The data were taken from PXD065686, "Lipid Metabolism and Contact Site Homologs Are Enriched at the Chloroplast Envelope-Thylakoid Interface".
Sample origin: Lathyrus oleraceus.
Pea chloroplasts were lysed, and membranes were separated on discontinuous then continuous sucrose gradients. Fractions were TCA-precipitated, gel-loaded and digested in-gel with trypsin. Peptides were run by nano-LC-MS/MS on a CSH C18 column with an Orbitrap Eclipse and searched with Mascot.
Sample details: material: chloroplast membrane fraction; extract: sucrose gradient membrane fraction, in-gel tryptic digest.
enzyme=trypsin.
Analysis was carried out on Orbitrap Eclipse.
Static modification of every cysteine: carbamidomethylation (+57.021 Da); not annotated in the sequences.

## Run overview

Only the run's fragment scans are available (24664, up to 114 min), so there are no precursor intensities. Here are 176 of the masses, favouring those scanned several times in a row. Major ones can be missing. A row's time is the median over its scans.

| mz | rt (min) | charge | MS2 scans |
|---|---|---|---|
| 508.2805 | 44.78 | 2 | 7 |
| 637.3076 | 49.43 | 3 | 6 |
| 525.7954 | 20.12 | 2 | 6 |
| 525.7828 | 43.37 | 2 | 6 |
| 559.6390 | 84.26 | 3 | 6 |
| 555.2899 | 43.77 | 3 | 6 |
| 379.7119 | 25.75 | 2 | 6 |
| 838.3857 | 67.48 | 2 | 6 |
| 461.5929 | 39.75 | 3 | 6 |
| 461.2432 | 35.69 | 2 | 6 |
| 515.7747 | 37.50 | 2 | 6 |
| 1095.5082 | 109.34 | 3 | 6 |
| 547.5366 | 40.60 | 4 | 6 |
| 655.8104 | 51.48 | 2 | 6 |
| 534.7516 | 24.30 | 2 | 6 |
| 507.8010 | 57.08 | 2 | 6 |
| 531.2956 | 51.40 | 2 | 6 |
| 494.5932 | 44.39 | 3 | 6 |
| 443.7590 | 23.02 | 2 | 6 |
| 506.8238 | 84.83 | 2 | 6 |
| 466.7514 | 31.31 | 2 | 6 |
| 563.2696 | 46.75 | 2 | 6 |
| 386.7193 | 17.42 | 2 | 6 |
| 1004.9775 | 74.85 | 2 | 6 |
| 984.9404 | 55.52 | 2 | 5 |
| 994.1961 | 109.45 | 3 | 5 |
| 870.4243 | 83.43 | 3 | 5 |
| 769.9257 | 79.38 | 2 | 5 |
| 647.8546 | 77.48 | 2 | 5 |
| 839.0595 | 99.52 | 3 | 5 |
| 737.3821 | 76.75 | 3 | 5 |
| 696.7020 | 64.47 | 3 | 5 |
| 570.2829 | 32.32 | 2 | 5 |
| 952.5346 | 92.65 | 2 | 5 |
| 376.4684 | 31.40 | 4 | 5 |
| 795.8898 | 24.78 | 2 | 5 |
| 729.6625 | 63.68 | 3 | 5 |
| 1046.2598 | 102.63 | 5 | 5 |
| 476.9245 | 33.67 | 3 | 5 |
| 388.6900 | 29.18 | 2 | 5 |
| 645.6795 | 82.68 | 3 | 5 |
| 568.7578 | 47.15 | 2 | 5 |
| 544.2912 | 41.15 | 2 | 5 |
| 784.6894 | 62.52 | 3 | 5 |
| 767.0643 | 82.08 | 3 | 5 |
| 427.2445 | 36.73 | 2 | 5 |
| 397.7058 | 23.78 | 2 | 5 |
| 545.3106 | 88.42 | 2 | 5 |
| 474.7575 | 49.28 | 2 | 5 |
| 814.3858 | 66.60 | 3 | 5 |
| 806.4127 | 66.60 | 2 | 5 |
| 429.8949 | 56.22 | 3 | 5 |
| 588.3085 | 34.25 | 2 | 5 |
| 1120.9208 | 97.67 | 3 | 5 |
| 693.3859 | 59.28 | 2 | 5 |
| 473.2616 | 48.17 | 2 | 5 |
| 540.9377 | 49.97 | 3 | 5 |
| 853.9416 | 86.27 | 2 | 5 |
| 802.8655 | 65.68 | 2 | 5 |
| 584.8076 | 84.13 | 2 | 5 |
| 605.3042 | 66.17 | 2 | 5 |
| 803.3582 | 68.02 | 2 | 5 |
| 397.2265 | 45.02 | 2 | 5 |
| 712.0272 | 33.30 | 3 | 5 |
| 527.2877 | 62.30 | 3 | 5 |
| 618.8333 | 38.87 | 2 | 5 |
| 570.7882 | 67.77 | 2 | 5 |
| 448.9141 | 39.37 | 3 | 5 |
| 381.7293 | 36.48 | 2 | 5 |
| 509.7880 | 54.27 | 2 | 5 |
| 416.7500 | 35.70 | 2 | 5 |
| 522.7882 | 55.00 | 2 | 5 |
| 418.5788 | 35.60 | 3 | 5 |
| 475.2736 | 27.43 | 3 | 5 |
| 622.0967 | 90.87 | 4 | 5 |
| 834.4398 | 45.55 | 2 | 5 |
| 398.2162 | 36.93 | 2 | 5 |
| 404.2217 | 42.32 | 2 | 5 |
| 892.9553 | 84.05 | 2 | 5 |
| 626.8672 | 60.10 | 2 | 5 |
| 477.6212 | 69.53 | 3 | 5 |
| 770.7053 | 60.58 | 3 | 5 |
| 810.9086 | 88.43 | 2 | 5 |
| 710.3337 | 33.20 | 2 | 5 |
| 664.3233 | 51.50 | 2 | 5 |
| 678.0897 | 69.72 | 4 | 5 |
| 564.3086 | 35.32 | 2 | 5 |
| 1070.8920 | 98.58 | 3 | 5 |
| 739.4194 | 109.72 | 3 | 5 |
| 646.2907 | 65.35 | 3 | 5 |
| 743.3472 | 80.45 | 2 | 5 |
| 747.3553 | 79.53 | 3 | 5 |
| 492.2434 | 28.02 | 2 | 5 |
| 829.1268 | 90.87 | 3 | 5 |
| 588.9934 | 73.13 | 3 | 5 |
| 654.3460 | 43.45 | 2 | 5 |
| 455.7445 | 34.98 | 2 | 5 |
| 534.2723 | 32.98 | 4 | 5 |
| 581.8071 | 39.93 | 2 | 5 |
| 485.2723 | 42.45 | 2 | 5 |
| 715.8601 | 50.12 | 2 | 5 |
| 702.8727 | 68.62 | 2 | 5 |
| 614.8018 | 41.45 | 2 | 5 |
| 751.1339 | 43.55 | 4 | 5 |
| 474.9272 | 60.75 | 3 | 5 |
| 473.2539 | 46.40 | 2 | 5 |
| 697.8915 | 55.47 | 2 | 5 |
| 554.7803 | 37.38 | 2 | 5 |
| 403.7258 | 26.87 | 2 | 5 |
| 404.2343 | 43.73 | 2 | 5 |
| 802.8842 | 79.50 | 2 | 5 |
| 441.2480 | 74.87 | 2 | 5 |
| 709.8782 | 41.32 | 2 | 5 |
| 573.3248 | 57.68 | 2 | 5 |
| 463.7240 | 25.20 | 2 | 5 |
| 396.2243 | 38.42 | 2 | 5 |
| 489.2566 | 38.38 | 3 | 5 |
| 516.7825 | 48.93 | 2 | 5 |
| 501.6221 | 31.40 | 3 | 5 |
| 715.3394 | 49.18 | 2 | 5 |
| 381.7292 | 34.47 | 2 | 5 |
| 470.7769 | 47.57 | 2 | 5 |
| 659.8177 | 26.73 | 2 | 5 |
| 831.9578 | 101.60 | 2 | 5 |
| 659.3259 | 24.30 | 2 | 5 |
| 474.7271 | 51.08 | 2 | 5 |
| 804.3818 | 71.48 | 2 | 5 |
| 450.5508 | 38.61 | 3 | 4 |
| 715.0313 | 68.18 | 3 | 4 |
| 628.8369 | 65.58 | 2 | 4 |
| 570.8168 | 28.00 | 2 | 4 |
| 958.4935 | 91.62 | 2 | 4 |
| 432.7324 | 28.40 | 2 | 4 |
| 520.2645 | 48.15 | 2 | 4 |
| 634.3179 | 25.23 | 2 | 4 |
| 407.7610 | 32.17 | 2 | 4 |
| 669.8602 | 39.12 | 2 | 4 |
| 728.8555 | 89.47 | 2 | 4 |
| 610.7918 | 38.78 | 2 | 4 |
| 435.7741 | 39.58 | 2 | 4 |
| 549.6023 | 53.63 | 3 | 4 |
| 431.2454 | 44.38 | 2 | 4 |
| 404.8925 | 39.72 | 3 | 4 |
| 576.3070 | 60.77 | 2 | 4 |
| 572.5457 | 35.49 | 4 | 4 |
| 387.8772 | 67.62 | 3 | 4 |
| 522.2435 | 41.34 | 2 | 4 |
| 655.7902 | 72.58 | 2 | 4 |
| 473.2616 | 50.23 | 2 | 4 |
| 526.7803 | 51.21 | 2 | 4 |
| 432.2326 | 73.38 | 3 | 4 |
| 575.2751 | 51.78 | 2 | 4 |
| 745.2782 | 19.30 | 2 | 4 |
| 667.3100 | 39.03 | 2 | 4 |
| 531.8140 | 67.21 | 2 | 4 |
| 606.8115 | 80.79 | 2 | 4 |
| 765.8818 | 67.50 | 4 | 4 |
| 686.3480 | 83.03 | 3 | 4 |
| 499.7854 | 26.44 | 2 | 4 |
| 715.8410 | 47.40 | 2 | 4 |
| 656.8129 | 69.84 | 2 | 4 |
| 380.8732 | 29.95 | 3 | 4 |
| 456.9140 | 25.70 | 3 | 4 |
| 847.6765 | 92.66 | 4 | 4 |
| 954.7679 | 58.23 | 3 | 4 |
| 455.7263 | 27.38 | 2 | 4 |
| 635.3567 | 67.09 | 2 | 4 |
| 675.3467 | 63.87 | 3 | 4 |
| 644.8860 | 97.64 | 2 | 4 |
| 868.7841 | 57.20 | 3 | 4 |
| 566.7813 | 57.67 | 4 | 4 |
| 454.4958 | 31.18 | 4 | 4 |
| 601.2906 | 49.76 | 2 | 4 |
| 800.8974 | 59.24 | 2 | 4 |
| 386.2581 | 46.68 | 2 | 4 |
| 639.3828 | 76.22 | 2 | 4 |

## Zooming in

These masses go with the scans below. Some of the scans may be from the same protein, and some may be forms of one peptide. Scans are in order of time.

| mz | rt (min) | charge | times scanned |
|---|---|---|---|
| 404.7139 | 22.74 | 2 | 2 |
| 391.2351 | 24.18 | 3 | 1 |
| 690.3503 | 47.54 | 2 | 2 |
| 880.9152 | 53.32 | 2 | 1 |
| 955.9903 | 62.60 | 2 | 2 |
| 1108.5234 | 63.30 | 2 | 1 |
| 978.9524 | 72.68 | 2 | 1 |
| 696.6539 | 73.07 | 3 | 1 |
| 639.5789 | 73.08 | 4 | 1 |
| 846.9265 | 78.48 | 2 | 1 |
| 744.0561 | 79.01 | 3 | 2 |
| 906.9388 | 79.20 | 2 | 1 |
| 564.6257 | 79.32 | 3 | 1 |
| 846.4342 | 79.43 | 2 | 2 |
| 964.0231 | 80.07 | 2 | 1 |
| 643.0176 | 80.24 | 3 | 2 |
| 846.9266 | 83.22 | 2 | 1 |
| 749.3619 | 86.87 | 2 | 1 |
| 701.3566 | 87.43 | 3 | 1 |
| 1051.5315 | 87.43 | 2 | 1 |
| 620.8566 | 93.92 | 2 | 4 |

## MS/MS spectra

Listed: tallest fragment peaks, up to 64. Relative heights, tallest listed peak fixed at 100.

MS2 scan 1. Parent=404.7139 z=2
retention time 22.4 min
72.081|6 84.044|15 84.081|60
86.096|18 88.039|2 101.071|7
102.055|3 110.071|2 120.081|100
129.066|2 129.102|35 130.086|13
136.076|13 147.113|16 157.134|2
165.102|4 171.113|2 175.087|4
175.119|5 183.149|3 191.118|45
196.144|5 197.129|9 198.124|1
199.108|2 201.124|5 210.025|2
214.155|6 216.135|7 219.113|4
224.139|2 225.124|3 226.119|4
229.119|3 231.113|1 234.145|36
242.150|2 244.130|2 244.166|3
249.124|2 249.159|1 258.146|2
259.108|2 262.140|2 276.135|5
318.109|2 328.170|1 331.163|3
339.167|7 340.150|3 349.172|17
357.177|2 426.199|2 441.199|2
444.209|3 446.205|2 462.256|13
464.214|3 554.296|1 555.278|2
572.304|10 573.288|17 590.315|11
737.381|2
Best hit: AFQIN(deam)SK
Confidence in the match: confident, 99%
Alternatives: nothing close
Protein: Protein TRIGALACTOSYLDIACYLGLYCEROL 2 (KIW84_020685, A0A9D5B2Y1)
Labelled peaks:
m/z 147.113: y1 +K
m/z 234.145: y2 +S
m/z 349.172: y3 +N(deam)
m/z 462.256: y4 +I
m/z 590.315: y5 +Q
m/z 737.381: y6 +F
m/z 219.113: b2 +AF
m/z 129.102: y1-H2O
m/z 130.086: y1-NH3
m/z 216.135: y2-H2O
m/z 331.163: y3-H2O
m/z 572.304: y5-H2O
m/z 573.288: y5-NH3
m/z 191.118: a2
m/z 201.124: int IN(deam)-CO
m/z 214.155: int QI-CO
m/z 229.119: int IN(deam)
m/z 242.150: int QI
m/z 276.135: int FQ
m/z 357.177: int QIN(deam)
m/z 444.209: int QIN(deam)S
m/z 84.044: imm(Q-NH3)
m/z 84.081: imm(K-NH3)
m/z 86.096: imm(L/I)
m/z 101.071: imm(Q)
m/z 120.081: imm(F)

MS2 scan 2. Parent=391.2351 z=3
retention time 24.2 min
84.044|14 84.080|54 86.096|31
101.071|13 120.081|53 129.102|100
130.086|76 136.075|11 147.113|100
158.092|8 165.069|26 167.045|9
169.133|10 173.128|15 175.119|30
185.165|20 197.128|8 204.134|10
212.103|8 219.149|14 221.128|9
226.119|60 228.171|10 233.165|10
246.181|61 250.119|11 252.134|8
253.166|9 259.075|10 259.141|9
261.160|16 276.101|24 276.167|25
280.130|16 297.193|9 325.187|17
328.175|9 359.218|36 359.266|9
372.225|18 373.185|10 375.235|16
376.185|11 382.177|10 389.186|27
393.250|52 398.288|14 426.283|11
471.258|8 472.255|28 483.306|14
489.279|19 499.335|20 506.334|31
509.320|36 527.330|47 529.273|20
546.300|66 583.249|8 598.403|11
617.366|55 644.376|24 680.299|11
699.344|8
Best hit: IRGVTVGNVTR
Confidence in the match: confident, 99%
Alternatives: nothing close
Protein: Protein TRIGALACTOSYLDIACYLGLYCEROL 2 (KIW84_020685, A0A9D5B2Y1)
Labelled peaks:
m/z 175.119: y1 +R
m/z 276.167: y2 +T
m/z 375.235: y3 +V
m/z 489.279: y4 +N
m/z 546.300: y5 +G
m/z 426.283: b4
m/z 527.330: b5 +T
m/z 158.092: y1-NH3
m/z 259.141: y2-NH3
m/z 472.255: y4-NH3
m/z 529.273: y5-NH3
m/z 253.166: b2-NH3
m/z 509.320: b5-H2O
m/z 398.288: a4
m/z 499.335: a5
m/z 86.096: imm(L/I)

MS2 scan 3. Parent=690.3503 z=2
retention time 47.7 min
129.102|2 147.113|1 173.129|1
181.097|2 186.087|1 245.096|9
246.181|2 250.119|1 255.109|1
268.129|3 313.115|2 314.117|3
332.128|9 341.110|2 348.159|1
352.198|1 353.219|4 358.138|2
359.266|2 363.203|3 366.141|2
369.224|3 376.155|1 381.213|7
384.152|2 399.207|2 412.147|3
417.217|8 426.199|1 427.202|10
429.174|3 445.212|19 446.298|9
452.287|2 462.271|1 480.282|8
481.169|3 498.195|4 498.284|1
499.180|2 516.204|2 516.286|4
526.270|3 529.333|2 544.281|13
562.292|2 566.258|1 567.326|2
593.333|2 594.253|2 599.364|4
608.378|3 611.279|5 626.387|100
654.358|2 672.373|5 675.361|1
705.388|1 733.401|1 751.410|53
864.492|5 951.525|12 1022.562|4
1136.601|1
Best hit: N(deam)GANASIPSPTPPR
Confidence in the match: fairly confident, 95%
Alternatives: nothing close
Protein: N-acetyltransferase domain-containing protein (KIW84_023260, A0A9D4YGZ8)
Labelled peaks:
m/z 369.224: y3 +PPR
m/z 567.326: y5 +PT
m/z 654.358: y6 +S
m/z 751.410: y7 +P
m/z 864.492: y8 +I
m/z 951.525: y9 +S
m/z 1022.562: y10 +A
m/z 1136.601: y11 +N
m/z 358.138: b4
m/z 429.174: b5 +A
m/z 516.204: b6 +S
m/z 352.198: y3-NH3
m/z 733.401: y7-H2O
m/z 341.110: b4-NH3
m/z 412.147: b5-NH3
m/z 498.195: b6-H2O
m/z 499.180: b6-NH3
m/z 611.279: b7-H2O

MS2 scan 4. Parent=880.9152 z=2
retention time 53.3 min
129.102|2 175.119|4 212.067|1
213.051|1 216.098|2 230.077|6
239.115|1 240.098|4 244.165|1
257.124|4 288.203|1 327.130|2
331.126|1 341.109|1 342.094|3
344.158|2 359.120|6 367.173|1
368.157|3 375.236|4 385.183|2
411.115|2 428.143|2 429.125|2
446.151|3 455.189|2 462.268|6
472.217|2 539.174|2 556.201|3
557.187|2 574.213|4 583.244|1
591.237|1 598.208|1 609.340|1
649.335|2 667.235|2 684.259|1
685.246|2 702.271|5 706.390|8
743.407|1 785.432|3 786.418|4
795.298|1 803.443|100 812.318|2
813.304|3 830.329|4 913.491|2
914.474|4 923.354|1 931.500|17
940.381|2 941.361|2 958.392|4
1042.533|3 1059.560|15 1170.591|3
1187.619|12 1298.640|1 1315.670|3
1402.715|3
Best hit: DNESQQQQPPFSSLR
Confidence in the match: confident, 99%
Alternatives: nothing close
Protein: DUF7887 domain-containing protein (KIW84_040311, A0A9D4X6R6)
Labelled peaks:
m/z 175.119: y1 +R
m/z 288.203: y2 +L
m/z 375.236: y3 +S
m/z 462.268: y4 +S
m/z 609.340: y5 +F
m/z 706.390: y6 +P
m/z 803.443: y7 +P
m/z 931.500: y8 +Q
m/z 1059.560: y9 +Q
m/z 1187.619: y10 +Q
m/z 1315.670: y11 +Q
m/z 1402.715: y12 +S
m/z 230.077: b2 +DN
m/z 359.120: b3 +E
m/z 446.151: b4 +S
m/z 574.213: b5 +Q
m/z 702.271: b6 +Q
m/z 830.329: b7 +Q
m/z 958.392: b8 +Q
m/z 785.432: y7-H2O
m/z 786.418: y7-NH3
m/z 913.491: y8-H2O
m/z 914.474: y8-NH3
m/z 1042.533: y9-NH3
m/z 1170.591: y10-NH3
m/z 1298.640: y11-NH3
m/z 649.335: y11-H2O++
m/z 212.067: b2-H2O
m/z 213.051: b2-NH3
m/z 341.109: b3-H2O
m/z 342.094: b3-NH3
m/z 428.143: b4-H2O
m/z 429.125: b4-NH3
m/z 556.201: b5-H2O
m/z 557.187: b5-NH3
m/z 684.259: b6-H2O
m/z 685.246: b6-NH3
m/z 812.318: b7-H2O
m/z 813.304: b7-NH3
m/z 940.381: b8-H2O
m/z 941.361: b8-NH3
m/z 331.126: a3
m/z 216.098: int SQ
m/z 257.124: int QQ
m/z 344.158: int SQQ
m/z 385.183: int QQQ
m/z 472.217: int SQQQ

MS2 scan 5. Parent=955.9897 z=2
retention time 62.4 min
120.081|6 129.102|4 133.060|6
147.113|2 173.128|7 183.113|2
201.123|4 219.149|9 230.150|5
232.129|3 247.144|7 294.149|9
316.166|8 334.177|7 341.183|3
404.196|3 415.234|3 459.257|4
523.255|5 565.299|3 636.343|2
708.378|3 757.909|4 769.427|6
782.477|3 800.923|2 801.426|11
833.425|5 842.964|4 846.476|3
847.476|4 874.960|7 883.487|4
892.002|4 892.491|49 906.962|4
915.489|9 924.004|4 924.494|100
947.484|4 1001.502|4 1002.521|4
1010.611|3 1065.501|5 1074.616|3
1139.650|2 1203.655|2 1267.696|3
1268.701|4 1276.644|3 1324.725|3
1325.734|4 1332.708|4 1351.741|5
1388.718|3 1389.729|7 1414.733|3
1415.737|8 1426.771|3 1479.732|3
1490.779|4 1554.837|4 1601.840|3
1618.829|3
Best hit: VFSVM(ox)EEARPLLTQM(ox)K
Confidence in the match: fairly confident, 90%
Alternatives: nothing close
Protein: Protein TRIGALACTOSYLDIACYLGLYCEROL 2 (KIW84_020685, A0A9D5B2Y1)
Labelled peaks:
m/z 147.113: y1 +K
m/z 294.149: y2 +M(ox)
m/z 523.255: y4 +TQ
m/z 636.343: y5 +L
m/z 846.476: y7 +PL
m/z 247.144: b2 +VF
m/z 334.177: b3 +S
m/z 1065.501: b9
m/z 1388.718: b12 +PLL
m/z 129.102: y1-H2O
m/z 230.150: y2-CH4SO
m/z 404.196: y3-H2O
m/z 459.257: y4-CH4SO
m/z 782.477: y7-CH4SO
m/z 1267.696: y11-CH4SO
m/z 1414.733: y12-CH4SO
m/z 316.166: b3-H2O
m/z 415.234: b4-H2O
m/z 1001.502: b9-CH4SO
m/z 1324.725: b12-CH4SO
m/z 219.149: a2
m/z 947.484: precursor-NH3++
m/z 120.081: imm(F)
m/z 1325.734: b12-CH4SO iso1

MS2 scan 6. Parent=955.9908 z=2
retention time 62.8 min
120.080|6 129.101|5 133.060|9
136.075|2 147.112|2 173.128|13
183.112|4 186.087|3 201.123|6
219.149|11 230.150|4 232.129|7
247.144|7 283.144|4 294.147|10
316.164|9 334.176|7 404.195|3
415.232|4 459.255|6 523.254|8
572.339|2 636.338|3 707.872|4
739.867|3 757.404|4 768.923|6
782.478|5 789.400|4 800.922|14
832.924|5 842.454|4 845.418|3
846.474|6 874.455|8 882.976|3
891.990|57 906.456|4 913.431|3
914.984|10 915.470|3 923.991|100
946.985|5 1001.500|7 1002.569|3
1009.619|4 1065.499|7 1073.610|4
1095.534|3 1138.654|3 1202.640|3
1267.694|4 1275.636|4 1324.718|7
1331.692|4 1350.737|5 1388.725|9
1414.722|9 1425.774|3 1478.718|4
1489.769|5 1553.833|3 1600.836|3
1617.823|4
Same precursor as scan 5 and at about the same time. Shared peaks include that scan's b3, b9, b12, y1, y2, y4, y5 and y7.
Best hit: VFSVM(ox)EEARPLLTQM(ox)K
Confidence in the match: confident, 99%
Alternatives: nothing close
Protein: Protein TRIGALACTOSYLDIACYLGLYCEROL 2 (KIW84_020685, A0A9D5B2Y1)
Labelled peaks:
m/z 147.112: y1 +K
m/z 294.147: y2 +M(ox)
m/z 523.254: y4 +TQ
m/z 636.338: y5 +L
m/z 846.474: y7 +PL
m/z 1002.569: y8 +R
m/z 1073.610: y9 +A
m/z 1202.640: y10 +E
m/z 1331.692: y11 +E
m/z 1478.718: y12 +M(ox)
m/z 739.867: y12++
m/z 789.400: y13++ +V
m/z 832.924: y14++ +S
m/z 906.456: y15++ +F
m/z 247.144: b2 +VF
m/z 334.176: b3 +S
m/z 1065.499: b9
m/z 1275.636: b11 +PL
m/z 1388.725: b12 +L
m/z 1489.769: b13 +T
m/z 1617.823: b14 +Q
m/z 129.101: y1-H2O
m/z 230.150: y2-CH4SO
m/z 404.195: y3-H2O
m/z 459.255: y4-CH4SO
m/z 572.339: y5-CH4SO
m/z 782.478: y7-CH4SO
m/z 1009.619: y9-CH4SO
m/z 1138.654: y10-CH4SO
m/z 1267.694: y11-CH4SO
m/z 1414.722: y12-CH4SO
m/z 707.872: y12-CH4SO++
m/z 757.404: y13-CH4SO++
m/z 1600.836: y14-CH4SO
m/z 800.922: y14-CH4SO++
m/z 874.455: y15-CH4SO++
m/z 316.164: b3-H2O
m/z 415.232: b4-H2O
m/z 1001.500: b9-CH4SO
m/z 1324.718: b12-CH4SO
m/z 1425.774: b13-CH4SO
m/z 1553.833: b14-CH4SO
m/z 219.149: a2
m/z 923.991: precursor-CH4SO++
m/z 946.985: precursor-H2O++
m/z 120.080: imm(F)

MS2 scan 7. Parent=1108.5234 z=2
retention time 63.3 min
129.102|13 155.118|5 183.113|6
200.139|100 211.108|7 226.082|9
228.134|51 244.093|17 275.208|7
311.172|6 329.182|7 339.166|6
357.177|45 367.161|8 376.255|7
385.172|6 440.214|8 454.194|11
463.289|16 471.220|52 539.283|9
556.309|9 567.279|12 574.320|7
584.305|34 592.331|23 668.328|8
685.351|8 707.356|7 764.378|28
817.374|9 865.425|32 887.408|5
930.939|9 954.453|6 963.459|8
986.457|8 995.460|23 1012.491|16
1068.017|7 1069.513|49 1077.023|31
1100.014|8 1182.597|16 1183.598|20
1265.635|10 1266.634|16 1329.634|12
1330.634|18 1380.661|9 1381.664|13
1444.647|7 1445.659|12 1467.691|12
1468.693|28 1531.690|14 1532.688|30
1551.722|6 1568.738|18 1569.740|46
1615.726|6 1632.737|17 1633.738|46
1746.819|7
Best hit: NIENITSDM(ox)LGFTGDESTKK
Confidence in the match: confident, 99%
Alternatives: nothing close
Protein: Protein TRIGALACTOSYLDIACYLGLYCEROL 2 (KIW84_020685, A0A9D5B2Y1)
Labelled peaks:
m/z 275.208: y2 +KK
m/z 376.255: y3 +T
m/z 463.289: y4 +S
m/z 592.331: y5 +E
m/z 707.356: y6 +D
m/z 764.378: y7 +G
m/z 865.425: y8 +T
m/z 1012.491: y9 +F
m/z 1069.513: y10 +G
m/z 1182.597: y11 +L
m/z 1329.634: y12 +M(ox)
m/z 1444.647: y13 +D
m/z 1531.690: y14 +S
m/z 1632.737: y15 +T
m/z 228.134: b2 +NI
m/z 357.177: b3 +E
m/z 471.220: b4 +N
m/z 584.305: b5 +I
m/z 685.351: b6 +T
m/z 887.408: b8 +SD
m/z 129.102: y1-H2O
m/z 574.320: y5-H2O
m/z 995.460: y9-NH3
m/z 1265.635: y12-CH4SO
m/z 1380.661: y13-CH4SO
m/z 1467.691: y14-CH4SO
m/z 1568.738: y15-CH4SO
m/z 1615.726: y15-NH3
m/z 211.108: b2-NH3
m/z 339.166: b3-H2O
m/z 454.194: b4-NH3
m/z 567.279: b5-NH3
m/z 668.328: b6-NH3
m/z 200.139: a2
m/z 329.182: a3
m/z 556.309: a5
m/z 1100.014: precursor-NH3++
m/z 226.082: int EN-H2O
m/z 244.093: int EN
m/z 1183.598: y11 iso1
m/z 1330.634: y12 iso1
m/z 1381.664: y13-CH4SO iso1
m/z 1445.659: y13 iso1

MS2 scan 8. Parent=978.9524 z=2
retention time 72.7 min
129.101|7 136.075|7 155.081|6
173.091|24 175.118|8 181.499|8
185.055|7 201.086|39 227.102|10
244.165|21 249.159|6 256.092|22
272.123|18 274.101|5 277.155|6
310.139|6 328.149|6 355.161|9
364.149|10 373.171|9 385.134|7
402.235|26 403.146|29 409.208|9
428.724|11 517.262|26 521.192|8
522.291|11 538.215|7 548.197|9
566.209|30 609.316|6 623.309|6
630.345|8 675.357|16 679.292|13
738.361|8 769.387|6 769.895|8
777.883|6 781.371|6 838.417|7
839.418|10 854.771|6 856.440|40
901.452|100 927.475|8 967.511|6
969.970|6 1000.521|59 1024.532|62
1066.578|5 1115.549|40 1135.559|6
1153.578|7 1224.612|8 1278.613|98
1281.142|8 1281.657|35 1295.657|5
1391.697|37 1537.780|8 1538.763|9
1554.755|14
Best hit: DSAEYIYDVPEGWKER
Confidence in the match: confident, 99%
Alternatives: nothing close
Protein: PsbP C-terminal domain-containing protein (KIW84_055748, A0A9D5AK63)
Labelled peaks:
m/z 175.118: y1 +R
m/z 675.357: y5
m/z 901.452: y7 +PE
m/z 1000.521: y8 +V
m/z 1115.549: y9 +D
m/z 1278.613: y10 +Y
m/z 1391.697: y11 +I
m/z 1554.755: y12 +Y
m/z 777.883: y12++
m/z 274.101: b3 +DSA
m/z 403.146: b4 +E
m/z 566.209: b5 +Y
m/z 679.292: b6 +I
m/z 185.055: b2-H2O
m/z 256.092: b3-H2O
m/z 385.134: b4-H2O
m/z 548.197: b5-H2O
m/z 538.215: a5
m/z 173.091: int AE-CO
m/z 201.086: int AE
m/z 227.102: int PE
m/z 249.159: int YI-CO
m/z 277.155: int YI
m/z 364.149: int AEY
m/z 136.075: imm(Y)

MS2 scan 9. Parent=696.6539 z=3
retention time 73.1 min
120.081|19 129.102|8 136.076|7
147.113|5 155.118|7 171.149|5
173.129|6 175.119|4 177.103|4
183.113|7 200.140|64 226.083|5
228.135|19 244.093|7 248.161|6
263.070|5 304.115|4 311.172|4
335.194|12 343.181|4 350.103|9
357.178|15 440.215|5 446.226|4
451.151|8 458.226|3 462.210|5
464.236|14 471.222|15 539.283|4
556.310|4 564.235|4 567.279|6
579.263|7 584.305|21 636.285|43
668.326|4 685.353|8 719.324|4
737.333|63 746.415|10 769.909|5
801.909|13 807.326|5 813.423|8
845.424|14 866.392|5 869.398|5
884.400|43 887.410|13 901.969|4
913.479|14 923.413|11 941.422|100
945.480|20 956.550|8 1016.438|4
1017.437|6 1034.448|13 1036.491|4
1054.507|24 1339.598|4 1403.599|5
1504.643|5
Relative to scan 7, the neutral mass is about 128.09 Da lighter. The peaks in common include that scan's b2, b3, b4, b5, b6 and b8. Shifted by that mass: that scan's y2 to 147.113 (y1 here), y3 to 248.161 (y2 here), y4 to 335.194 (y3 here), y5 to 464.236 (y4 here), y6 to 579.263 (y5 here).
Best hit: NIENITSDM(ox)LGFTGDESTK
Confidence in the match: confident, 99%
Alternatives: nothing close
Protein: Protein TRIGALACTOSYLDIACYLGLYCEROL 2 (KIW84_020685, A0A9D5B2Y1)
Labelled peaks:
m/z 147.113: y1 +K
m/z 248.161: y2 +T
m/z 335.194: y3 +S
m/z 464.236: y4 +E
m/z 579.263: y5 +D
m/z 636.285: y6 +G
m/z 737.333: y7 +T
m/z 884.400: y8 +F
m/z 941.422: y9 +G
m/z 1054.507: y10 +L
m/z 1403.599: y13 +SDM(ox)
m/z 1504.643: y14 +T
m/z 866.392: y16++ +NI
m/z 228.135: b2 +NI
m/z 357.178: b3 +E
m/z 471.222: b4 +N
m/z 584.305: b5 +I
m/z 685.353: b6 +T
m/z 887.410: b8 +SD
m/z 1034.448: b9 +M(ox)
m/z 129.102: y1-H2O
m/z 446.226: y4-H2O
m/z 719.324: y7-H2O
m/z 923.413: y9-H2O
m/z 462.210: y9-H2O++
m/z 1036.491: y10-H2O
m/z 1339.598: y13-CH4SO
m/z 567.279: b5-NH3
m/z 668.326: b6-NH3
m/z 869.398: b8-H2O
m/z 1016.438: b9-H2O
m/z 200.140: a2
m/z 556.310: a5
m/z 226.083: int EN-H2O
m/z 244.093: int EN
m/z 263.070: int DM(ox)
m/z 304.115: int TSD
m/z 350.103: int SDM(ox)
m/z 451.151: int TSDM(ox)
m/z 458.226: int ENIT
m/z 120.081: imm(F)

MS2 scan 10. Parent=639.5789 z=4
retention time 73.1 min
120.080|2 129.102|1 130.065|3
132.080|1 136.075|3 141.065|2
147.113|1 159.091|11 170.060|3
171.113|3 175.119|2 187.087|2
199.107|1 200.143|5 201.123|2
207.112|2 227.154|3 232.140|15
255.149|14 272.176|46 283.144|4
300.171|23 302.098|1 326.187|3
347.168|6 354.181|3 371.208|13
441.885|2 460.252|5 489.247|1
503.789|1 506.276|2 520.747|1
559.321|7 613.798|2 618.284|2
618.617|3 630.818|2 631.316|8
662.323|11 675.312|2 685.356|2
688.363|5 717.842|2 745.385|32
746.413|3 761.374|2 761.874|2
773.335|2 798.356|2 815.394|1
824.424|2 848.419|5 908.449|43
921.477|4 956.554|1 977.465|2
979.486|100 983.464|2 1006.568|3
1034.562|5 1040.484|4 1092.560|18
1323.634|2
Best hit: IDINPRDPIPTPSVGPLHEECAK
Confidence in the match: fairly confident, 90%
Alternatives: nothing close
Protein: Protein TRIGALACTOSYLDIACYLGLYCEROL 2 (KIW84_020685, A0A9D5B2Y1)
Labelled peaks:
m/z 147.113: y1 +K
m/z 773.335: y6
m/z 983.464: y8 +PL
m/z 1040.484: y9 +G
m/z 520.747: y9++
m/z 613.798: y11++ +SV
m/z 1323.634: y12 +P
m/z 662.323: y12++
m/z 441.885: y12+++
m/z 761.374: y14++ +PT
m/z 824.424: b7
m/z 921.477: b8 +P
m/z 1034.562: b9 +I
m/z 129.102: y1-H2O
m/z 201.123: a2
m/z 1006.568: a9
m/z 761.874: y14++ iso1

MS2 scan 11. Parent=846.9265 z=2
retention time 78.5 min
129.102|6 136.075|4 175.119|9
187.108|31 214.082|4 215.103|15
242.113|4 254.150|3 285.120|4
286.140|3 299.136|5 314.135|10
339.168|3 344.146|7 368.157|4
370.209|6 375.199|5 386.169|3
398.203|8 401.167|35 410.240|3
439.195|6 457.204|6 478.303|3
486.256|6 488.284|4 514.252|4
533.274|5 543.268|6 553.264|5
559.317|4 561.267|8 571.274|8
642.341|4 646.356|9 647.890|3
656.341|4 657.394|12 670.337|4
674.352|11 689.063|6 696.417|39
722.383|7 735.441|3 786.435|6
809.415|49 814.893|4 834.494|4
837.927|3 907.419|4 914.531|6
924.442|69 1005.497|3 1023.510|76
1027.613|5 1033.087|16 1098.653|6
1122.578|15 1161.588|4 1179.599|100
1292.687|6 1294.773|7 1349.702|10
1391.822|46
Best hit: DVEGIGVVN(deam)SYALAER
Confidence in the match: confident, 99%
Alternatives: nothing close
Protein: Protein TRIGALACTOSYLDIACYLGLYCEROL 2 (KIW84_020685, A0A9D5B2Y1)
Labelled peaks:
m/z 175.119: y1 +R
m/z 375.199: y3 +AE
m/z 488.284: y4 +L
m/z 559.317: y5 +A
m/z 722.383: y6 +Y
m/z 809.415: y7 +S
m/z 924.442: y8 +N(deam)
m/z 1023.510: y9 +V
m/z 1122.578: y10 +V
m/z 1179.599: y11 +G
m/z 1292.687: y12 +I
m/z 1349.702: y13 +G
m/z 215.103: b2 +DV
m/z 344.146: b3 +E
m/z 401.167: b4 +G
m/z 514.252: b5 +I
m/z 571.274: b6 +G
m/z 670.337: b7 +V
m/z 907.419: y8-NH3
m/z 1005.497: y9-H2O
m/z 1161.588: y11-H2O
m/z 553.264: b6-H2O
m/z 187.108: a2
m/z 486.256: a5
m/z 642.341: a7
m/z 837.927: precursor-H2O++
m/z 286.140: int VEG
m/z 136.075: imm(Y)

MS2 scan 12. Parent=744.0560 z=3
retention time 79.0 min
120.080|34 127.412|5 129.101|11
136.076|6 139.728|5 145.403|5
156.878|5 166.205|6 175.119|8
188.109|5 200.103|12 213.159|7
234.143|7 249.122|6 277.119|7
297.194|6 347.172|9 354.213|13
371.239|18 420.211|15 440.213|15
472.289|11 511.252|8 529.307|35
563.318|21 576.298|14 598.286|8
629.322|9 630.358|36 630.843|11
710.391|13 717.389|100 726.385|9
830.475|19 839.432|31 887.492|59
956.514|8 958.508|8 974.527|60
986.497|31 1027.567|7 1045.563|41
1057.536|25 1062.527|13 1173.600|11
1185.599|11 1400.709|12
Best hit: KYTAVFEFAQASGISTGTPVR
Confidence in the match: confident, 99%
Alternatives: nothing close
Protein: Protein TRIGALACTOSYLDIACYLGLYCEROL 2 (KIW84_020685, A0A9D5B2Y1)
Labelled peaks:
m/z 175.119: y1 +R
m/z 371.239: y3 +PV
m/z 472.289: y4 +T
m/z 529.307: y5 +G
m/z 630.358: y6 +T
m/z 717.389: y7 +S
m/z 830.475: y8 +I
m/z 887.492: y9 +G
m/z 974.527: y10 +S
m/z 1045.563: y11 +A
m/z 563.318: b5
m/z 710.391: b6 +F
m/z 839.432: b7 +E
m/z 986.497: b8 +F
m/z 1057.536: b9 +A
m/z 1185.599: b10 +Q
m/z 354.213: y3-NH3
m/z 956.514: y10-H2O
m/z 1027.567: y11-H2O
m/z 958.508: a8
m/z 200.103: int AQ
m/z 249.122: int FE-CO
m/z 277.119: int FE
m/z 347.172: int FAQ
m/z 120.080: imm(F)
m/z 136.076: imm(Y)

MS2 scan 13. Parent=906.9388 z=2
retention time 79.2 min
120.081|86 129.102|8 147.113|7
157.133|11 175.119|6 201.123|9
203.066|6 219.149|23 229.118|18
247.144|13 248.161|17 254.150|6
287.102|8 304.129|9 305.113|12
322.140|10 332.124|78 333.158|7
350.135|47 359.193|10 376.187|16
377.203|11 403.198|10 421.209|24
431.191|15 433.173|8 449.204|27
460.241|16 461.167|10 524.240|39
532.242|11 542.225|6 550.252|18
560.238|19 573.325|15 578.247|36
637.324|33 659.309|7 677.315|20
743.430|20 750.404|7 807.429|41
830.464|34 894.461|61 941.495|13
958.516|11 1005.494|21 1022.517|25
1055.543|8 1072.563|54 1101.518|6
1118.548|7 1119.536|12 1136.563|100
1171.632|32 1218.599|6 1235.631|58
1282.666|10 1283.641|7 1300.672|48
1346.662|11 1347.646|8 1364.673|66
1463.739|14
Best hit: N(deam)SFVEVNQSGLLM(ox)ETK
Confidence in the match: confident, 99%
Alternatives: nothing close
Protein: Protein TRIGALACTOSYLDIACYLGLYCEROL 2 (KIW84_020685, A0A9D5B2Y1)
Labelled peaks:
m/z 147.113: y1 +K
m/z 248.161: y2 +T
m/z 377.203: y3 +E
m/z 524.240: y4 +M(ox)
m/z 637.324: y5 +L
m/z 750.404: y6 +L
m/z 807.429: y7 +G
m/z 894.461: y8 +S
m/z 1022.517: y9 +Q
m/z 1136.563: y10 +N
m/z 1235.631: y11 +V
m/z 1364.673: y12 +E
m/z 1463.739: y13 +V
m/z 203.066: b2 +N(deam)S
m/z 350.135: b3 +F
m/z 449.204: b4 +V
m/z 578.247: b5 +E
m/z 677.315: b6 +V
m/z 129.102: y1-H2O
m/z 359.193: y3-H2O
m/z 460.241: y4-CH4SO
m/z 573.325: y5-CH4SO
m/z 743.430: y7-CH4SO
m/z 830.464: y8-CH4SO
m/z 958.516: y9-CH4SO
m/z 1005.494: y9-NH3
m/z 1072.563: y10-CH4SO
m/z 1118.548: y10-H2O
m/z 1119.536: y10-NH3
m/z 1171.632: y11-CH4SO
m/z 1218.599: y11-NH3
m/z 1300.672: y12-CH4SO
m/z 1346.662: y12-H2O
m/z 1347.646: y12-NH3
m/z 332.124: b3-H2O
m/z 431.191: b4-H2O
m/z 560.238: b5-H2O
m/z 659.309: b6-H2O
m/z 322.140: a3
m/z 421.209: a4
m/z 550.252: a5
m/z 201.123: int VE-CO
m/z 219.149: int FV-CO
m/z 229.118: int VE
m/z 247.144: int FV
m/z 376.187: int FVE
m/z 120.081: imm(F)

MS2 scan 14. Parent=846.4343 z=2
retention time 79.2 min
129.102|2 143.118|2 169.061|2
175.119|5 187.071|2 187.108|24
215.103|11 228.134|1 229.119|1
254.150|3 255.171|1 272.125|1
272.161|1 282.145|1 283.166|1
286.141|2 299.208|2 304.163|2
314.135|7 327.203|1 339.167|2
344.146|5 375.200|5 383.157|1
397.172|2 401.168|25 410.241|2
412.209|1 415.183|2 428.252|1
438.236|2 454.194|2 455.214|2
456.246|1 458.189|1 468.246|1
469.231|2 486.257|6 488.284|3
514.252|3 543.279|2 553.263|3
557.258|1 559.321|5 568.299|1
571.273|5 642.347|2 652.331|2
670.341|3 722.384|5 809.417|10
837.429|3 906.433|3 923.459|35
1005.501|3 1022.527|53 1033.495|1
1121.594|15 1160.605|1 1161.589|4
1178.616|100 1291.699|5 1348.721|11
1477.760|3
Compared with scan 11, this peptide measures about 0.98 Da lighter. The peaks in common include that scan's b6, b7, y1, y3, y4, y5, y6 and y7. Shifted by that mass: that scan's y8 to 923.459, y9 to 1022.527, y10 to 1121.594, y11 to 1178.616, y12 to 1291.699.
Best hit: DVEGIGVVNSYALAER
Confidence in the match: confident, 99%
Alternatives: nothing close
Protein: Protein TRIGALACTOSYLDIACYLGLYCEROL 2 (KIW84_020685, A0A9D5B2Y1)
Labelled peaks:
m/z 175.119: y1 +R
m/z 304.163: y2 +E
m/z 375.200: y3 +A
m/z 488.284: y4 +L
m/z 559.321: y5 +A
m/z 722.384: y6 +Y
m/z 809.417: y7 +S
m/z 923.459: y8 +N
m/z 1022.527: y9 +V
m/z 1121.594: y10 +V
m/z 1178.616: y11 +G
m/z 1291.699: y12 +I
m/z 1348.721: y13 +G
m/z 1477.760: y14 +E
m/z 215.103: b2 +DV
m/z 344.146: b3 +E
m/z 401.168: b4 +G
m/z 514.252: b5 +I
m/z 571.273: b6 +G
m/z 670.341: b7 +V
m/z 906.433: y8-NH3
m/z 1005.501: y9-NH3
m/z 1160.605: y11-H2O
m/z 1161.589: y11-NH3
m/z 383.157: b4-H2O
m/z 553.263: b6-H2O
m/z 652.331: b7-H2O
m/z 187.108: a2
m/z 486.257: a5
m/z 543.279: a6
m/z 642.347: a7
m/z 837.429: precursor-H2O++
m/z 169.061: int EG-H2O
m/z 187.071: int EG
m/z 228.134: int GIG
m/z 229.119: int VE
m/z 286.141: int VEG
m/z 327.203: int GIGV

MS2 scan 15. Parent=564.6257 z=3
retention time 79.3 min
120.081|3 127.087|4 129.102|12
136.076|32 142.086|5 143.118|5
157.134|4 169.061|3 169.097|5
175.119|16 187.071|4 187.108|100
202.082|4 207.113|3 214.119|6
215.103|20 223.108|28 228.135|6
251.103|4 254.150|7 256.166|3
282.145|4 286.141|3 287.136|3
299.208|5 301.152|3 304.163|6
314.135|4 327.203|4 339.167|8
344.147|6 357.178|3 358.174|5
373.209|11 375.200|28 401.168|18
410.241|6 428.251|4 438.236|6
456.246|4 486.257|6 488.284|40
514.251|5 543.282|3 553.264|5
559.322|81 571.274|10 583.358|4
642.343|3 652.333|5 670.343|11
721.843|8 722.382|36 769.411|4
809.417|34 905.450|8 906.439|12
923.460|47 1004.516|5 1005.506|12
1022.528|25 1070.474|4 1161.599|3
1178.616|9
The same neutral mass as scan 14, at another charge and at about the same time. The peaks in common include scan 14's y3, y4, y5, y6, y7, y8, y9 and y11.
Best hit: DVEGIGVVNSYALAER
Confidence in the match: confident, 99%
Alternatives: nothing close
Protein: Protein TRIGALACTOSYLDIACYLGLYCEROL 2 (KIW84_020685, A0A9D5B2Y1)
Labelled peaks:
m/z 175.119: y1 +R
m/z 304.163: y2 +E
m/z 375.200: y3 +A
m/z 488.284: y4 +L
m/z 559.322: y5 +A
m/z 722.382: y6 +Y
m/z 809.417: y7 +S
m/z 923.460: y8 +N
m/z 1022.528: y9 +V
m/z 1178.616: y11 +GV
m/z 215.103: b2 +DV
m/z 344.147: b3 +E
m/z 401.168: b4 +G
m/z 514.251: b5 +I
m/z 571.274: b6 +G
m/z 670.343: b7 +V
m/z 769.411: b8 +V
m/z 287.136: y2-NH3
m/z 358.174: y3-NH3
m/z 905.450: y8-H2O
m/z 906.439: y8-NH3
m/z 1004.516: y9-H2O
m/z 1005.506: y9-NH3
m/z 1161.599: y11-NH3
m/z 553.264: b6-H2O
m/z 652.333: b7-H2O
m/z 187.108: a2
m/z 486.257: a5
m/z 543.282: a6
m/z 642.343: a7
m/z 169.061: int EG-H2O
m/z 187.071: int EG
m/z 202.082: int NS
m/z 214.119: int VN
m/z 223.108: int SY-CO
m/z 228.135: int GIG
m/z 251.103: int SY
m/z 256.166: int GVV
m/z 286.141: int VEG
m/z 301.152: int VNS
m/z 327.203: int GIGV
m/z 357.178: int EGIG
m/z 136.076: imm(Y)

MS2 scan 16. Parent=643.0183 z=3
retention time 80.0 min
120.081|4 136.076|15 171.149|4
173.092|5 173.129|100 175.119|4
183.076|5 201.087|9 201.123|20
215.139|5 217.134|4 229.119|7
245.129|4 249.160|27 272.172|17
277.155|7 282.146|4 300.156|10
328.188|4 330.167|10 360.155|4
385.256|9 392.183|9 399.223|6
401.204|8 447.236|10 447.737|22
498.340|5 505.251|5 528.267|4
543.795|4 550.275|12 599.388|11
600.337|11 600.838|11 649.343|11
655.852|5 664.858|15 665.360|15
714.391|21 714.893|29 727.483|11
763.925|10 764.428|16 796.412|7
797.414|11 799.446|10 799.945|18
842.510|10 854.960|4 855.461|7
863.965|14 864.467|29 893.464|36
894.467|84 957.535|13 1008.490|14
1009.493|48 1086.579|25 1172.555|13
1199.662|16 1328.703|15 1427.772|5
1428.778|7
Best hit: SIEAVVEIEDDKTIIPR
Confidence in the match: confident, 99%
Alternatives: nothing close
Protein: Protein TRIGALACTOSYLDIACYLGLYCEROL 2 (KIW84_020685, A0A9D5B2Y1)
Labelled peaks:
m/z 175.119: y1 +R
m/z 272.172: y2 +P
m/z 385.256: y3 +I
m/z 498.340: y4 +I
m/z 599.388: y5 +T
m/z 727.483: y6 +K
m/z 842.510: y7 +D
m/z 957.535: y8 +D
m/z 1086.579: y9 +E
m/z 543.795: y9++
m/z 1199.662: y10 +I
m/z 600.337: y10++
m/z 1328.703: y11 +E
m/z 664.858: y11++
m/z 1427.772: y12 +V
m/z 714.391: y12++
m/z 763.925: y13++ +V
m/z 799.446: y14++ +A
m/z 863.965: y15++ +E
m/z 201.123: b2 +SI
m/z 330.167: b3 +E
m/z 401.204: b4 +A
m/z 655.852: y11-H2O++
m/z 854.960: y15-H2O++
m/z 173.129: a2
m/z 173.092: int EA-CO
m/z 183.076: int EA-H2O
m/z 201.087: int EA
m/z 215.139: int TI
m/z 229.119: int VE
m/z 282.146: int EAV-H2O
m/z 300.156: int EAV
m/z 328.188: int VVE
m/z 399.223: int EAVV
m/z 600.838: y10++ iso1
m/z 665.360: y11++ iso1
m/z 714.893: y12++ iso1
m/z 764.428: y13++ iso1
m/z 799.945: y14++ iso1
m/z 855.461: y15-H2O++ iso1
m/z 864.467: y15++ iso1
m/z 1428.778: y12 iso1

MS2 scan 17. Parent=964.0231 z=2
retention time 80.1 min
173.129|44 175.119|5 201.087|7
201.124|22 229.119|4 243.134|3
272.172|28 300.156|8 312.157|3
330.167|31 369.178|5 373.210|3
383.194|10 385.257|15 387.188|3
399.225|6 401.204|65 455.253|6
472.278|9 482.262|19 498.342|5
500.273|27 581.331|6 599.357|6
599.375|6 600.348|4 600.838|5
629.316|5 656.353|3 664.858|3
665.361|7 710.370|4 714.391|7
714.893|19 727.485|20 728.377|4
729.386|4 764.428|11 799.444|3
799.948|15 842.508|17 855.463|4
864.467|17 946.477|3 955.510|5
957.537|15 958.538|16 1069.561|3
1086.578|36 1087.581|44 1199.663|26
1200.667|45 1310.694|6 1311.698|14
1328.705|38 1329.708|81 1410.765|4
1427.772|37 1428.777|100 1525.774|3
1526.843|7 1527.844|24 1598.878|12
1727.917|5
The same neutral mass as scan 16, at another charge and at about the same time. Recurring here: that scan's y8, y9, y10, y11, y11++, y12, y12++ and y14++.
Best hit: SIEAVVEIEDDKTIIPR
Confidence in the match: confident, 99%
Alternatives: nothing close
Protein: Protein TRIGALACTOSYLDIACYLGLYCEROL 2 (KIW84_020685, A0A9D5B2Y1)
Labelled peaks:
m/z 175.119: y1 +R
m/z 272.172: y2 +P
m/z 385.257: y3 +I
m/z 498.342: y4 +I
m/z 727.485: y6 +KT
m/z 842.508: y7 +D
m/z 957.537: y8 +D
m/z 1086.578: y9 +E
m/z 1199.663: y10 +I
m/z 1328.705: y11 +E
m/z 664.858: y11++
m/z 1427.772: y12 +V
m/z 714.391: y12++
m/z 1526.843: y13 +V
m/z 799.444: y14++ +A
m/z 201.124: b2 +SI
m/z 330.167: b3 +E
m/z 401.204: b4 +A
m/z 500.273: b5 +V
m/z 728.377: b7 +VE
m/z 1069.561: y9-NH3
m/z 1310.694: y11-H2O
m/z 312.157: b3-H2O
m/z 383.194: b4-H2O
m/z 482.262: b5-H2O
m/z 581.331: b6-H2O
m/z 710.370: b7-H2O
m/z 1525.774: b14-NH3
m/z 173.129: a2
m/z 373.210: a4
m/z 472.278: a5
m/z 955.510: precursor-NH3++
m/z 201.087: int EA
m/z 229.119: int VE
m/z 243.134: int IE
m/z 300.156: int EAV
m/z 399.225: int EAVV
m/z 958.538: y8 iso1
m/z 1087.581: y9 iso1

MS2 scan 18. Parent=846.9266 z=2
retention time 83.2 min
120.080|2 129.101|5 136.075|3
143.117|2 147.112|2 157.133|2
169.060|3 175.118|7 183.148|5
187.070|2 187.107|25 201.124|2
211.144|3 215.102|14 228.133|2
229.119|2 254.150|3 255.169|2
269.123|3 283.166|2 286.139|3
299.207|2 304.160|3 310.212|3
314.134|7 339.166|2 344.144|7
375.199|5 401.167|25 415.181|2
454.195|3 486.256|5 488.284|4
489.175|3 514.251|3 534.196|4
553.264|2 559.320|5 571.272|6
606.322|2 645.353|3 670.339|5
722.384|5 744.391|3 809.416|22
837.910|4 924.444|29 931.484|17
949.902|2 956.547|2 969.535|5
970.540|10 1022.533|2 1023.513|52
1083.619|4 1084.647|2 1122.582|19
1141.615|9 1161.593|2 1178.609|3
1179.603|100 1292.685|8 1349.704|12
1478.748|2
The same precursor as scan 11, but 5 min later. Recurring here: that scan's y6, y7, y8, y9, y10, y11, y12 and y13.
Best hit: DVEGIGVVN(deam)SYALAER
Confidence in the match: confident, 99%
Alternatives: nothing close
Protein: Protein TRIGALACTOSYLDIACYLGLYCEROL 2 (KIW84_020685, A0A9D5B2Y1)
Labelled peaks:
m/z 175.118: y1 +R
m/z 304.160: y2 +E
m/z 375.199: y3 +A
m/z 488.284: y4 +L
m/z 559.320: y5 +A
m/z 722.384: y6 +Y
m/z 809.416: y7 +S
m/z 924.444: y8 +N(deam)
m/z 1023.513: y9 +V
m/z 1122.582: y10 +V
m/z 1179.603: y11 +G
m/z 1292.685: y12 +I
m/z 1349.704: y13 +G
m/z 1478.748: y14 +E
m/z 215.102: b2 +DV
m/z 344.144: b3 +E
m/z 401.167: b4 +G
m/z 514.251: b5 +I
m/z 571.272: b6 +G
m/z 670.339: b7 +V
m/z 1161.593: y11-H2O
m/z 553.264: b6-H2O
m/z 187.107: a2
m/z 486.256: a5
m/z 837.910: precursor-H2O++
m/z 169.060: int EG-H2O
m/z 187.070: int EG
m/z 201.124: int VE-CO
m/z 228.133: int GIG
m/z 229.119: int VE
m/z 286.139: int VEG
m/z 136.075: imm(Y)

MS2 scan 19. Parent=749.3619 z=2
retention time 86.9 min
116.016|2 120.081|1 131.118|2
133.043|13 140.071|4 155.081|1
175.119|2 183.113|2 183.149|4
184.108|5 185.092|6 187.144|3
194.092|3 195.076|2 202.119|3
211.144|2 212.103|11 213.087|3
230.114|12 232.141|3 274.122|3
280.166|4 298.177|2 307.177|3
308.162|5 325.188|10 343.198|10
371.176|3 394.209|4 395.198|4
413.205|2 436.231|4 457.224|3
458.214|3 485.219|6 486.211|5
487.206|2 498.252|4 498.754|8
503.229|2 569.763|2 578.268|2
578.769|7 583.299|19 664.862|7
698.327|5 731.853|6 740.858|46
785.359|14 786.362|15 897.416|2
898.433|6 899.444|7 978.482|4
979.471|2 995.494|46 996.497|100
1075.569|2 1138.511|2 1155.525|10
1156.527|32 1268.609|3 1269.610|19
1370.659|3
Best hit: QTLCPLSDFGFGR
Confidence in the match: confident, 99%
Alternatives: nothing close
Protein: Protein TRIGALACTOSYLDIACYLGLYCEROL 2 (KIW84_020685, A0A9D5B2Y1)
Labelled peaks:
m/z 175.119: y1 +R
m/z 232.141: y2 +G
m/z 436.231: y4 +GF
m/z 583.299: y5 +F
m/z 698.327: y6 +D
m/z 785.359: y7 +S
m/z 995.494: y9 +PL
m/z 498.252: y9++
m/z 1155.525: y10 +C
m/z 578.268: y10++
m/z 1268.609: y11 +L
m/z 230.114: b2 +QT
m/z 343.198: b3 +L
m/z 503.229: b4 +C
m/z 212.103: b2-H2O
m/z 213.087: b2-NH3
m/z 325.188: b3-H2O
m/z 485.219: b4-H2O
m/z 897.416: b8-H2O
m/z 202.119: a2
m/z 183.149: int PL-CO
m/z 211.144: int PL
m/z 274.122: int LC
m/z 280.166: int PLS-H2O
m/z 298.177: int PLS
m/z 371.176: int LCP
m/z 413.205: int PLSD
m/z 120.081: imm(F)
m/z 133.043: imm(C(cam))

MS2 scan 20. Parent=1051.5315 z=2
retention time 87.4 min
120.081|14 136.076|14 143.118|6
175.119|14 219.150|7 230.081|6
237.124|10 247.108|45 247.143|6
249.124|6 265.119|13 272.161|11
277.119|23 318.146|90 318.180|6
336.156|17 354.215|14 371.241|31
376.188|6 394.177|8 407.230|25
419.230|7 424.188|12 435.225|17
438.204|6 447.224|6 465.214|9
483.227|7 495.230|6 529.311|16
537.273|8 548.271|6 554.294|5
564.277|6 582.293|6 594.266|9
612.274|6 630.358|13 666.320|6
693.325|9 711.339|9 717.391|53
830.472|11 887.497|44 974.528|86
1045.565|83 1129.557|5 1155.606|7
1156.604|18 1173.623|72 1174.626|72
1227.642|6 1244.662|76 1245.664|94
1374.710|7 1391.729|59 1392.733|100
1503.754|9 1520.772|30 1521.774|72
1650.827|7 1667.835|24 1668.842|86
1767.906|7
Relative to scan 12, the neutral mass is about 128.10 Da lighter. Shared peaks include scan 12's y3, y5, y6, y7, y8, y9, y10 and y11. Moved by the same mass: that scan's b5 to 435.225 (b4 here), b6 to 582.293 (b5 here), b7 to 711.339 (b6 here).
Best hit: YTAVFEFAQASGISTGTPVR
Confidence in the match: confident, 99%
Alternatives: nothing close
Protein: Protein TRIGALACTOSYLDIACYLGLYCEROL 2 (KIW84_020685, A0A9D5B2Y1)
Labelled peaks:
m/z 175.119: y1 +R
m/z 371.241: y3 +PV
m/z 529.311: y5 +GT
m/z 630.358: y6 +T
m/z 717.391: y7 +S
m/z 830.472: y8 +I
m/z 887.497: y9 +G
m/z 974.528: y10 +S
m/z 1045.565: y11 +A
m/z 1173.623: y12 +Q
m/z 1244.662: y13 +A
m/z 1391.729: y14 +F
m/z 1520.772: y15 +E
m/z 1667.835: y16 +F
m/z 265.119: b2 +YT
m/z 336.156: b3 +A
m/z 435.225: b4 +V
m/z 582.293: b5 +F
m/z 711.339: b6 +E
m/z 354.215: y3-NH3
m/z 1155.606: y12-H2O
m/z 1156.604: y12-NH3
m/z 1227.642: y13-NH3
m/z 1374.710: y14-NH3
m/z 1503.754: y15-NH3
m/z 1650.827: y16-NH3
m/z 247.108: b2-H2O
m/z 318.146: b3-H2O
m/z 564.277: b5-H2O
m/z 693.325: b6-H2O
m/z 237.124: a2
m/z 407.230: a4
m/z 554.294: a5
m/z 219.150: int VF-CO
m/z 247.143: int VF
m/z 249.124: int FE-CO
m/z 272.161: int TAV
m/z 277.119: int FE
m/z 318.180: int AVF
m/z 376.188: int VFE
m/z 419.230: int TAVF
m/z 424.188: int FEF
m/z 447.224: int AVFE
m/z 120.081: imm(F)
m/z 136.076: imm(Y)
m/z 1174.626: y12 iso1
m/z 1245.664: y13 iso1
m/z 1392.733: y14 iso1

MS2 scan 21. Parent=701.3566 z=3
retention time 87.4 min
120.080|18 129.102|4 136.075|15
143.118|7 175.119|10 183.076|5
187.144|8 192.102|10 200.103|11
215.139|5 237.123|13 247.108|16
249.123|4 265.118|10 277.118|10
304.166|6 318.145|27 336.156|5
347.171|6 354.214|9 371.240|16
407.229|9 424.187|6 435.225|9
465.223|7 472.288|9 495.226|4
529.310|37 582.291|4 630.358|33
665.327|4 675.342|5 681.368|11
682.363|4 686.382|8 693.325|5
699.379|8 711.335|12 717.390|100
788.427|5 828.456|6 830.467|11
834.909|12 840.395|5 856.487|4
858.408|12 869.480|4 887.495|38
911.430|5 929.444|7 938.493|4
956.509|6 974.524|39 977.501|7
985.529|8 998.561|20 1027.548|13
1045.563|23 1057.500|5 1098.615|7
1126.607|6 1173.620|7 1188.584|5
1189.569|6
The same neutral mass as scan 20, at another charge and at about the same time. Shared peaks include that scan's y5, y6, y7, y8, y9, y10, y11 and y12.
Best hit: YTAVFEFAQASGISTGTPVR
Confidence in the match: confident, 99%
Alternatives: nothing close
Protein: Protein TRIGALACTOSYLDIACYLGLYCEROL 2 (KIW84_020685, A0A9D5B2Y1)
Labelled peaks:
m/z 175.119: y1 +R
m/z 371.240: y3 +PV
m/z 472.288: y4 +T
m/z 529.310: y5 +G
m/z 630.358: y6 +T
m/z 717.390: y7 +S
m/z 830.467: y8 +I
m/z 887.495: y9 +G
m/z 974.524: y10 +S
m/z 1045.563: y11 +A
m/z 1173.620: y12 +Q
m/z 265.118: b2 +YT
m/z 336.156: b3 +A
m/z 435.225: b4 +V
m/z 582.291: b5 +F
m/z 711.335: b6 +E
m/z 858.408: b7 +F
m/z 929.444: b8 +A
m/z 1057.500: b9 +Q
m/z 354.214: y3-NH3
m/z 699.379: y7-H2O
m/z 407.229: y8-NH3++
m/z 869.480: y9-H2O
m/z 956.509: y10-H2O
m/z 1027.548: y11-H2O
m/z 247.108: b2-H2O
m/z 318.145: b3-H2O
m/z 693.325: b6-H2O
m/z 840.395: b7-H2O
m/z 911.430: b8-H2O
m/z 237.123: a2
m/z 200.103: int AQ
m/z 249.123: int FE-CO
m/z 277.118: int FE
m/z 347.171: int FAQ
m/z 424.187: int FEF
m/z 495.226: int FEFA
m/z 120.080: imm(F)
m/z 136.075: imm(Y)

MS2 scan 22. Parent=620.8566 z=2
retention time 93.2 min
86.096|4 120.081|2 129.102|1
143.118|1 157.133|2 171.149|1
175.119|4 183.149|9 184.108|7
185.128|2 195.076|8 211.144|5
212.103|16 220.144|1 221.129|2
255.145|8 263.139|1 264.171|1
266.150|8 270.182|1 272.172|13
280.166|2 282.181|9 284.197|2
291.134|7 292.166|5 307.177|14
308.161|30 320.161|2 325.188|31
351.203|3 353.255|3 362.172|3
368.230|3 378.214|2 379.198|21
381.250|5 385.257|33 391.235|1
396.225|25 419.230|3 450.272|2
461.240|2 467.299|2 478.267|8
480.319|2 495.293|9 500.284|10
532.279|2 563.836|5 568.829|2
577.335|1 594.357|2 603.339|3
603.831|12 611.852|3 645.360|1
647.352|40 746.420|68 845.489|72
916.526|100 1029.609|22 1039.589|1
Best hit: NPLAVVFDIPR
Confidence in the match: confident, 99%
Alternatives: nothing close
Protein: Protein TRIGALACTOSYLDIACYLGLYCEROL 2 (KIW84_020685, A0A9D5B2Y1)
Labelled peaks:
m/z 175.119: y1 +R
m/z 272.172: y2 +P
m/z 385.257: y3 +I
m/z 500.284: y4 +D
m/z 647.352: y5 +F
m/z 746.420: y6 +V
m/z 845.489: y7 +V
m/z 916.526: y8 +A
m/z 1029.609: y9 +L
m/z 563.836: y10++ +P
m/z 212.103: b2 +NP
m/z 325.188: b3 +L
m/z 396.225: b4 +A
m/z 495.293: b5 +V
m/z 594.357: b6 +V
m/z 255.145: y2-NH3
m/z 368.230: y3-NH3
m/z 195.076: b2-NH3
m/z 307.177: b3-H2O
m/z 308.161: b3-NH3
m/z 378.214: b4-H2O
m/z 379.198: b4-NH3
m/z 478.267: b5-NH3
m/z 577.335: b6-NH3
m/z 184.108: a2
m/z 467.299: a5
m/z 611.852: precursor-H2O++
m/z 157.133: int LA-CO
m/z 183.149: int PL-CO
m/z 185.128: int LA
m/z 211.144: int PL
m/z 270.182: int AVV
m/z 282.181: int PLA
m/z 284.197: int LAV
m/z 362.172: int VFD
m/z 381.250: int PLAV
m/z 461.240: int VVFD
m/z 480.319: int PLAVV
m/z 86.096: imm(L/I)
m/z 120.081: imm(F)

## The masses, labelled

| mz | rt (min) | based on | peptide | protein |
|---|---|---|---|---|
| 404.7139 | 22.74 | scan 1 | AFQIN(deam)SK | Protein TRIGALACTOSYLDIACYLGLYCEROL 2 (A0A9D5B2Y1) |
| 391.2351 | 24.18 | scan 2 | IRGVTVGNVTR | Protein TRIGALACTOSYLDIACYLGLYCEROL 2 (A0A9D5B2Y1) |
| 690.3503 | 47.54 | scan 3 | N(deam)GANASIPSPTPPR | N-acetyltransferase domain-containing protein (A0A9D4YGZ8) |
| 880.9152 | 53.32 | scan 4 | DNESQQQQPPFSSLR | DUF7887 domain-containing protein (A0A9D4X6R6) |
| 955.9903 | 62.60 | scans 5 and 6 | VFSVM(ox)EEARPLLTQM(ox)K | Protein TRIGALACTOSYLDIACYLGLYCEROL 2 (A0A9D5B2Y1) |
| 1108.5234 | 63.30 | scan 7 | NIENITSDM(ox)LGFTGDESTKK | Protein TRIGALACTOSYLDIACYLGLYCEROL 2 (A0A9D5B2Y1) |
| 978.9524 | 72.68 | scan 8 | DSAEYIYDVPEGWKER | PsbP C-terminal domain-containing protein (A0A9D5AK63) |
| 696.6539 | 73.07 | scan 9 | NIENITSDM(ox)LGFTGDESTK | Protein TRIGALACTOSYLDIACYLGLYCEROL 2 (A0A9D5B2Y1) |
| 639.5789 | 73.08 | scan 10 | IDINPRDPIPTPSVGPLHEECAK | Protein TRIGALACTOSYLDIACYLGLYCEROL 2 (A0A9D5B2Y1) |
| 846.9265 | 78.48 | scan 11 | DVEGIGVVN(deam)SYALAER | Protein TRIGALACTOSYLDIACYLGLYCEROL 2 (A0A9D5B2Y1) |
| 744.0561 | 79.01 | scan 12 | KYTAVFEFAQASGISTGTPVR | Protein TRIGALACTOSYLDIACYLGLYCEROL 2 (A0A9D5B2Y1) |
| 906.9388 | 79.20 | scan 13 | N(deam)SFVEVNQSGLLM(ox)ETK | Protein TRIGALACTOSYLDIACYLGLYCEROL 2 (A0A9D5B2Y1) |
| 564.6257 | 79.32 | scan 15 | DVEGIGVVNSYALAER | Protein TRIGALACTOSYLDIACYLGLYCEROL 2 (A0A9D5B2Y1) |
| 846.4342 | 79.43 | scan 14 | DVEGIGVVNSYALAER | Protein TRIGALACTOSYLDIACYLGLYCEROL 2 (A0A9D5B2Y1) |
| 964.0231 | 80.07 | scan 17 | SIEAVVEIEDDKTIIPR | Protein TRIGALACTOSYLDIACYLGLYCEROL 2 (A0A9D5B2Y1) |
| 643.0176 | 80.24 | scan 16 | SIEAVVEIEDDKTIIPR | Protein TRIGALACTOSYLDIACYLGLYCEROL 2 (A0A9D5B2Y1) |
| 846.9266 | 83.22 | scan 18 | DVEGIGVVN(deam)SYALAER | Protein TRIGALACTOSYLDIACYLGLYCEROL 2 (A0A9D5B2Y1) |
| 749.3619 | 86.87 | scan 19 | QTLCPLSDFGFGR | Protein TRIGALACTOSYLDIACYLGLYCEROL 2 (A0A9D5B2Y1) |
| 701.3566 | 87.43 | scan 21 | YTAVFEFAQASGISTGTPVR | Protein TRIGALACTOSYLDIACYLGLYCEROL 2 (A0A9D5B2Y1) |
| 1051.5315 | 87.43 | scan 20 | YTAVFEFAQASGISTGTPVR | Protein TRIGALACTOSYLDIACYLGLYCEROL 2 (A0A9D5B2Y1) |
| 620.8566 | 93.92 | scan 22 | NPLAVVFDIPR | Protein TRIGALACTOSYLDIACYLGLYCEROL 2 (A0A9D5B2Y1) |

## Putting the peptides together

- Scans 1, 2, 5, 6, 7, 9, 10, 11, 12, 13, 14, 15, 16, 17, 18, 19, 20, 21 and 22: 13 peptides of Protein TRIGALACTOSYLDIACYLGLYCEROL 2 (KIW84_020685, A0A9D5B2Y1). These scans cover residues 65-75, 80-92, 120-126, 129-160, 167-222, 254-285 and 350-369 of its 387 residues.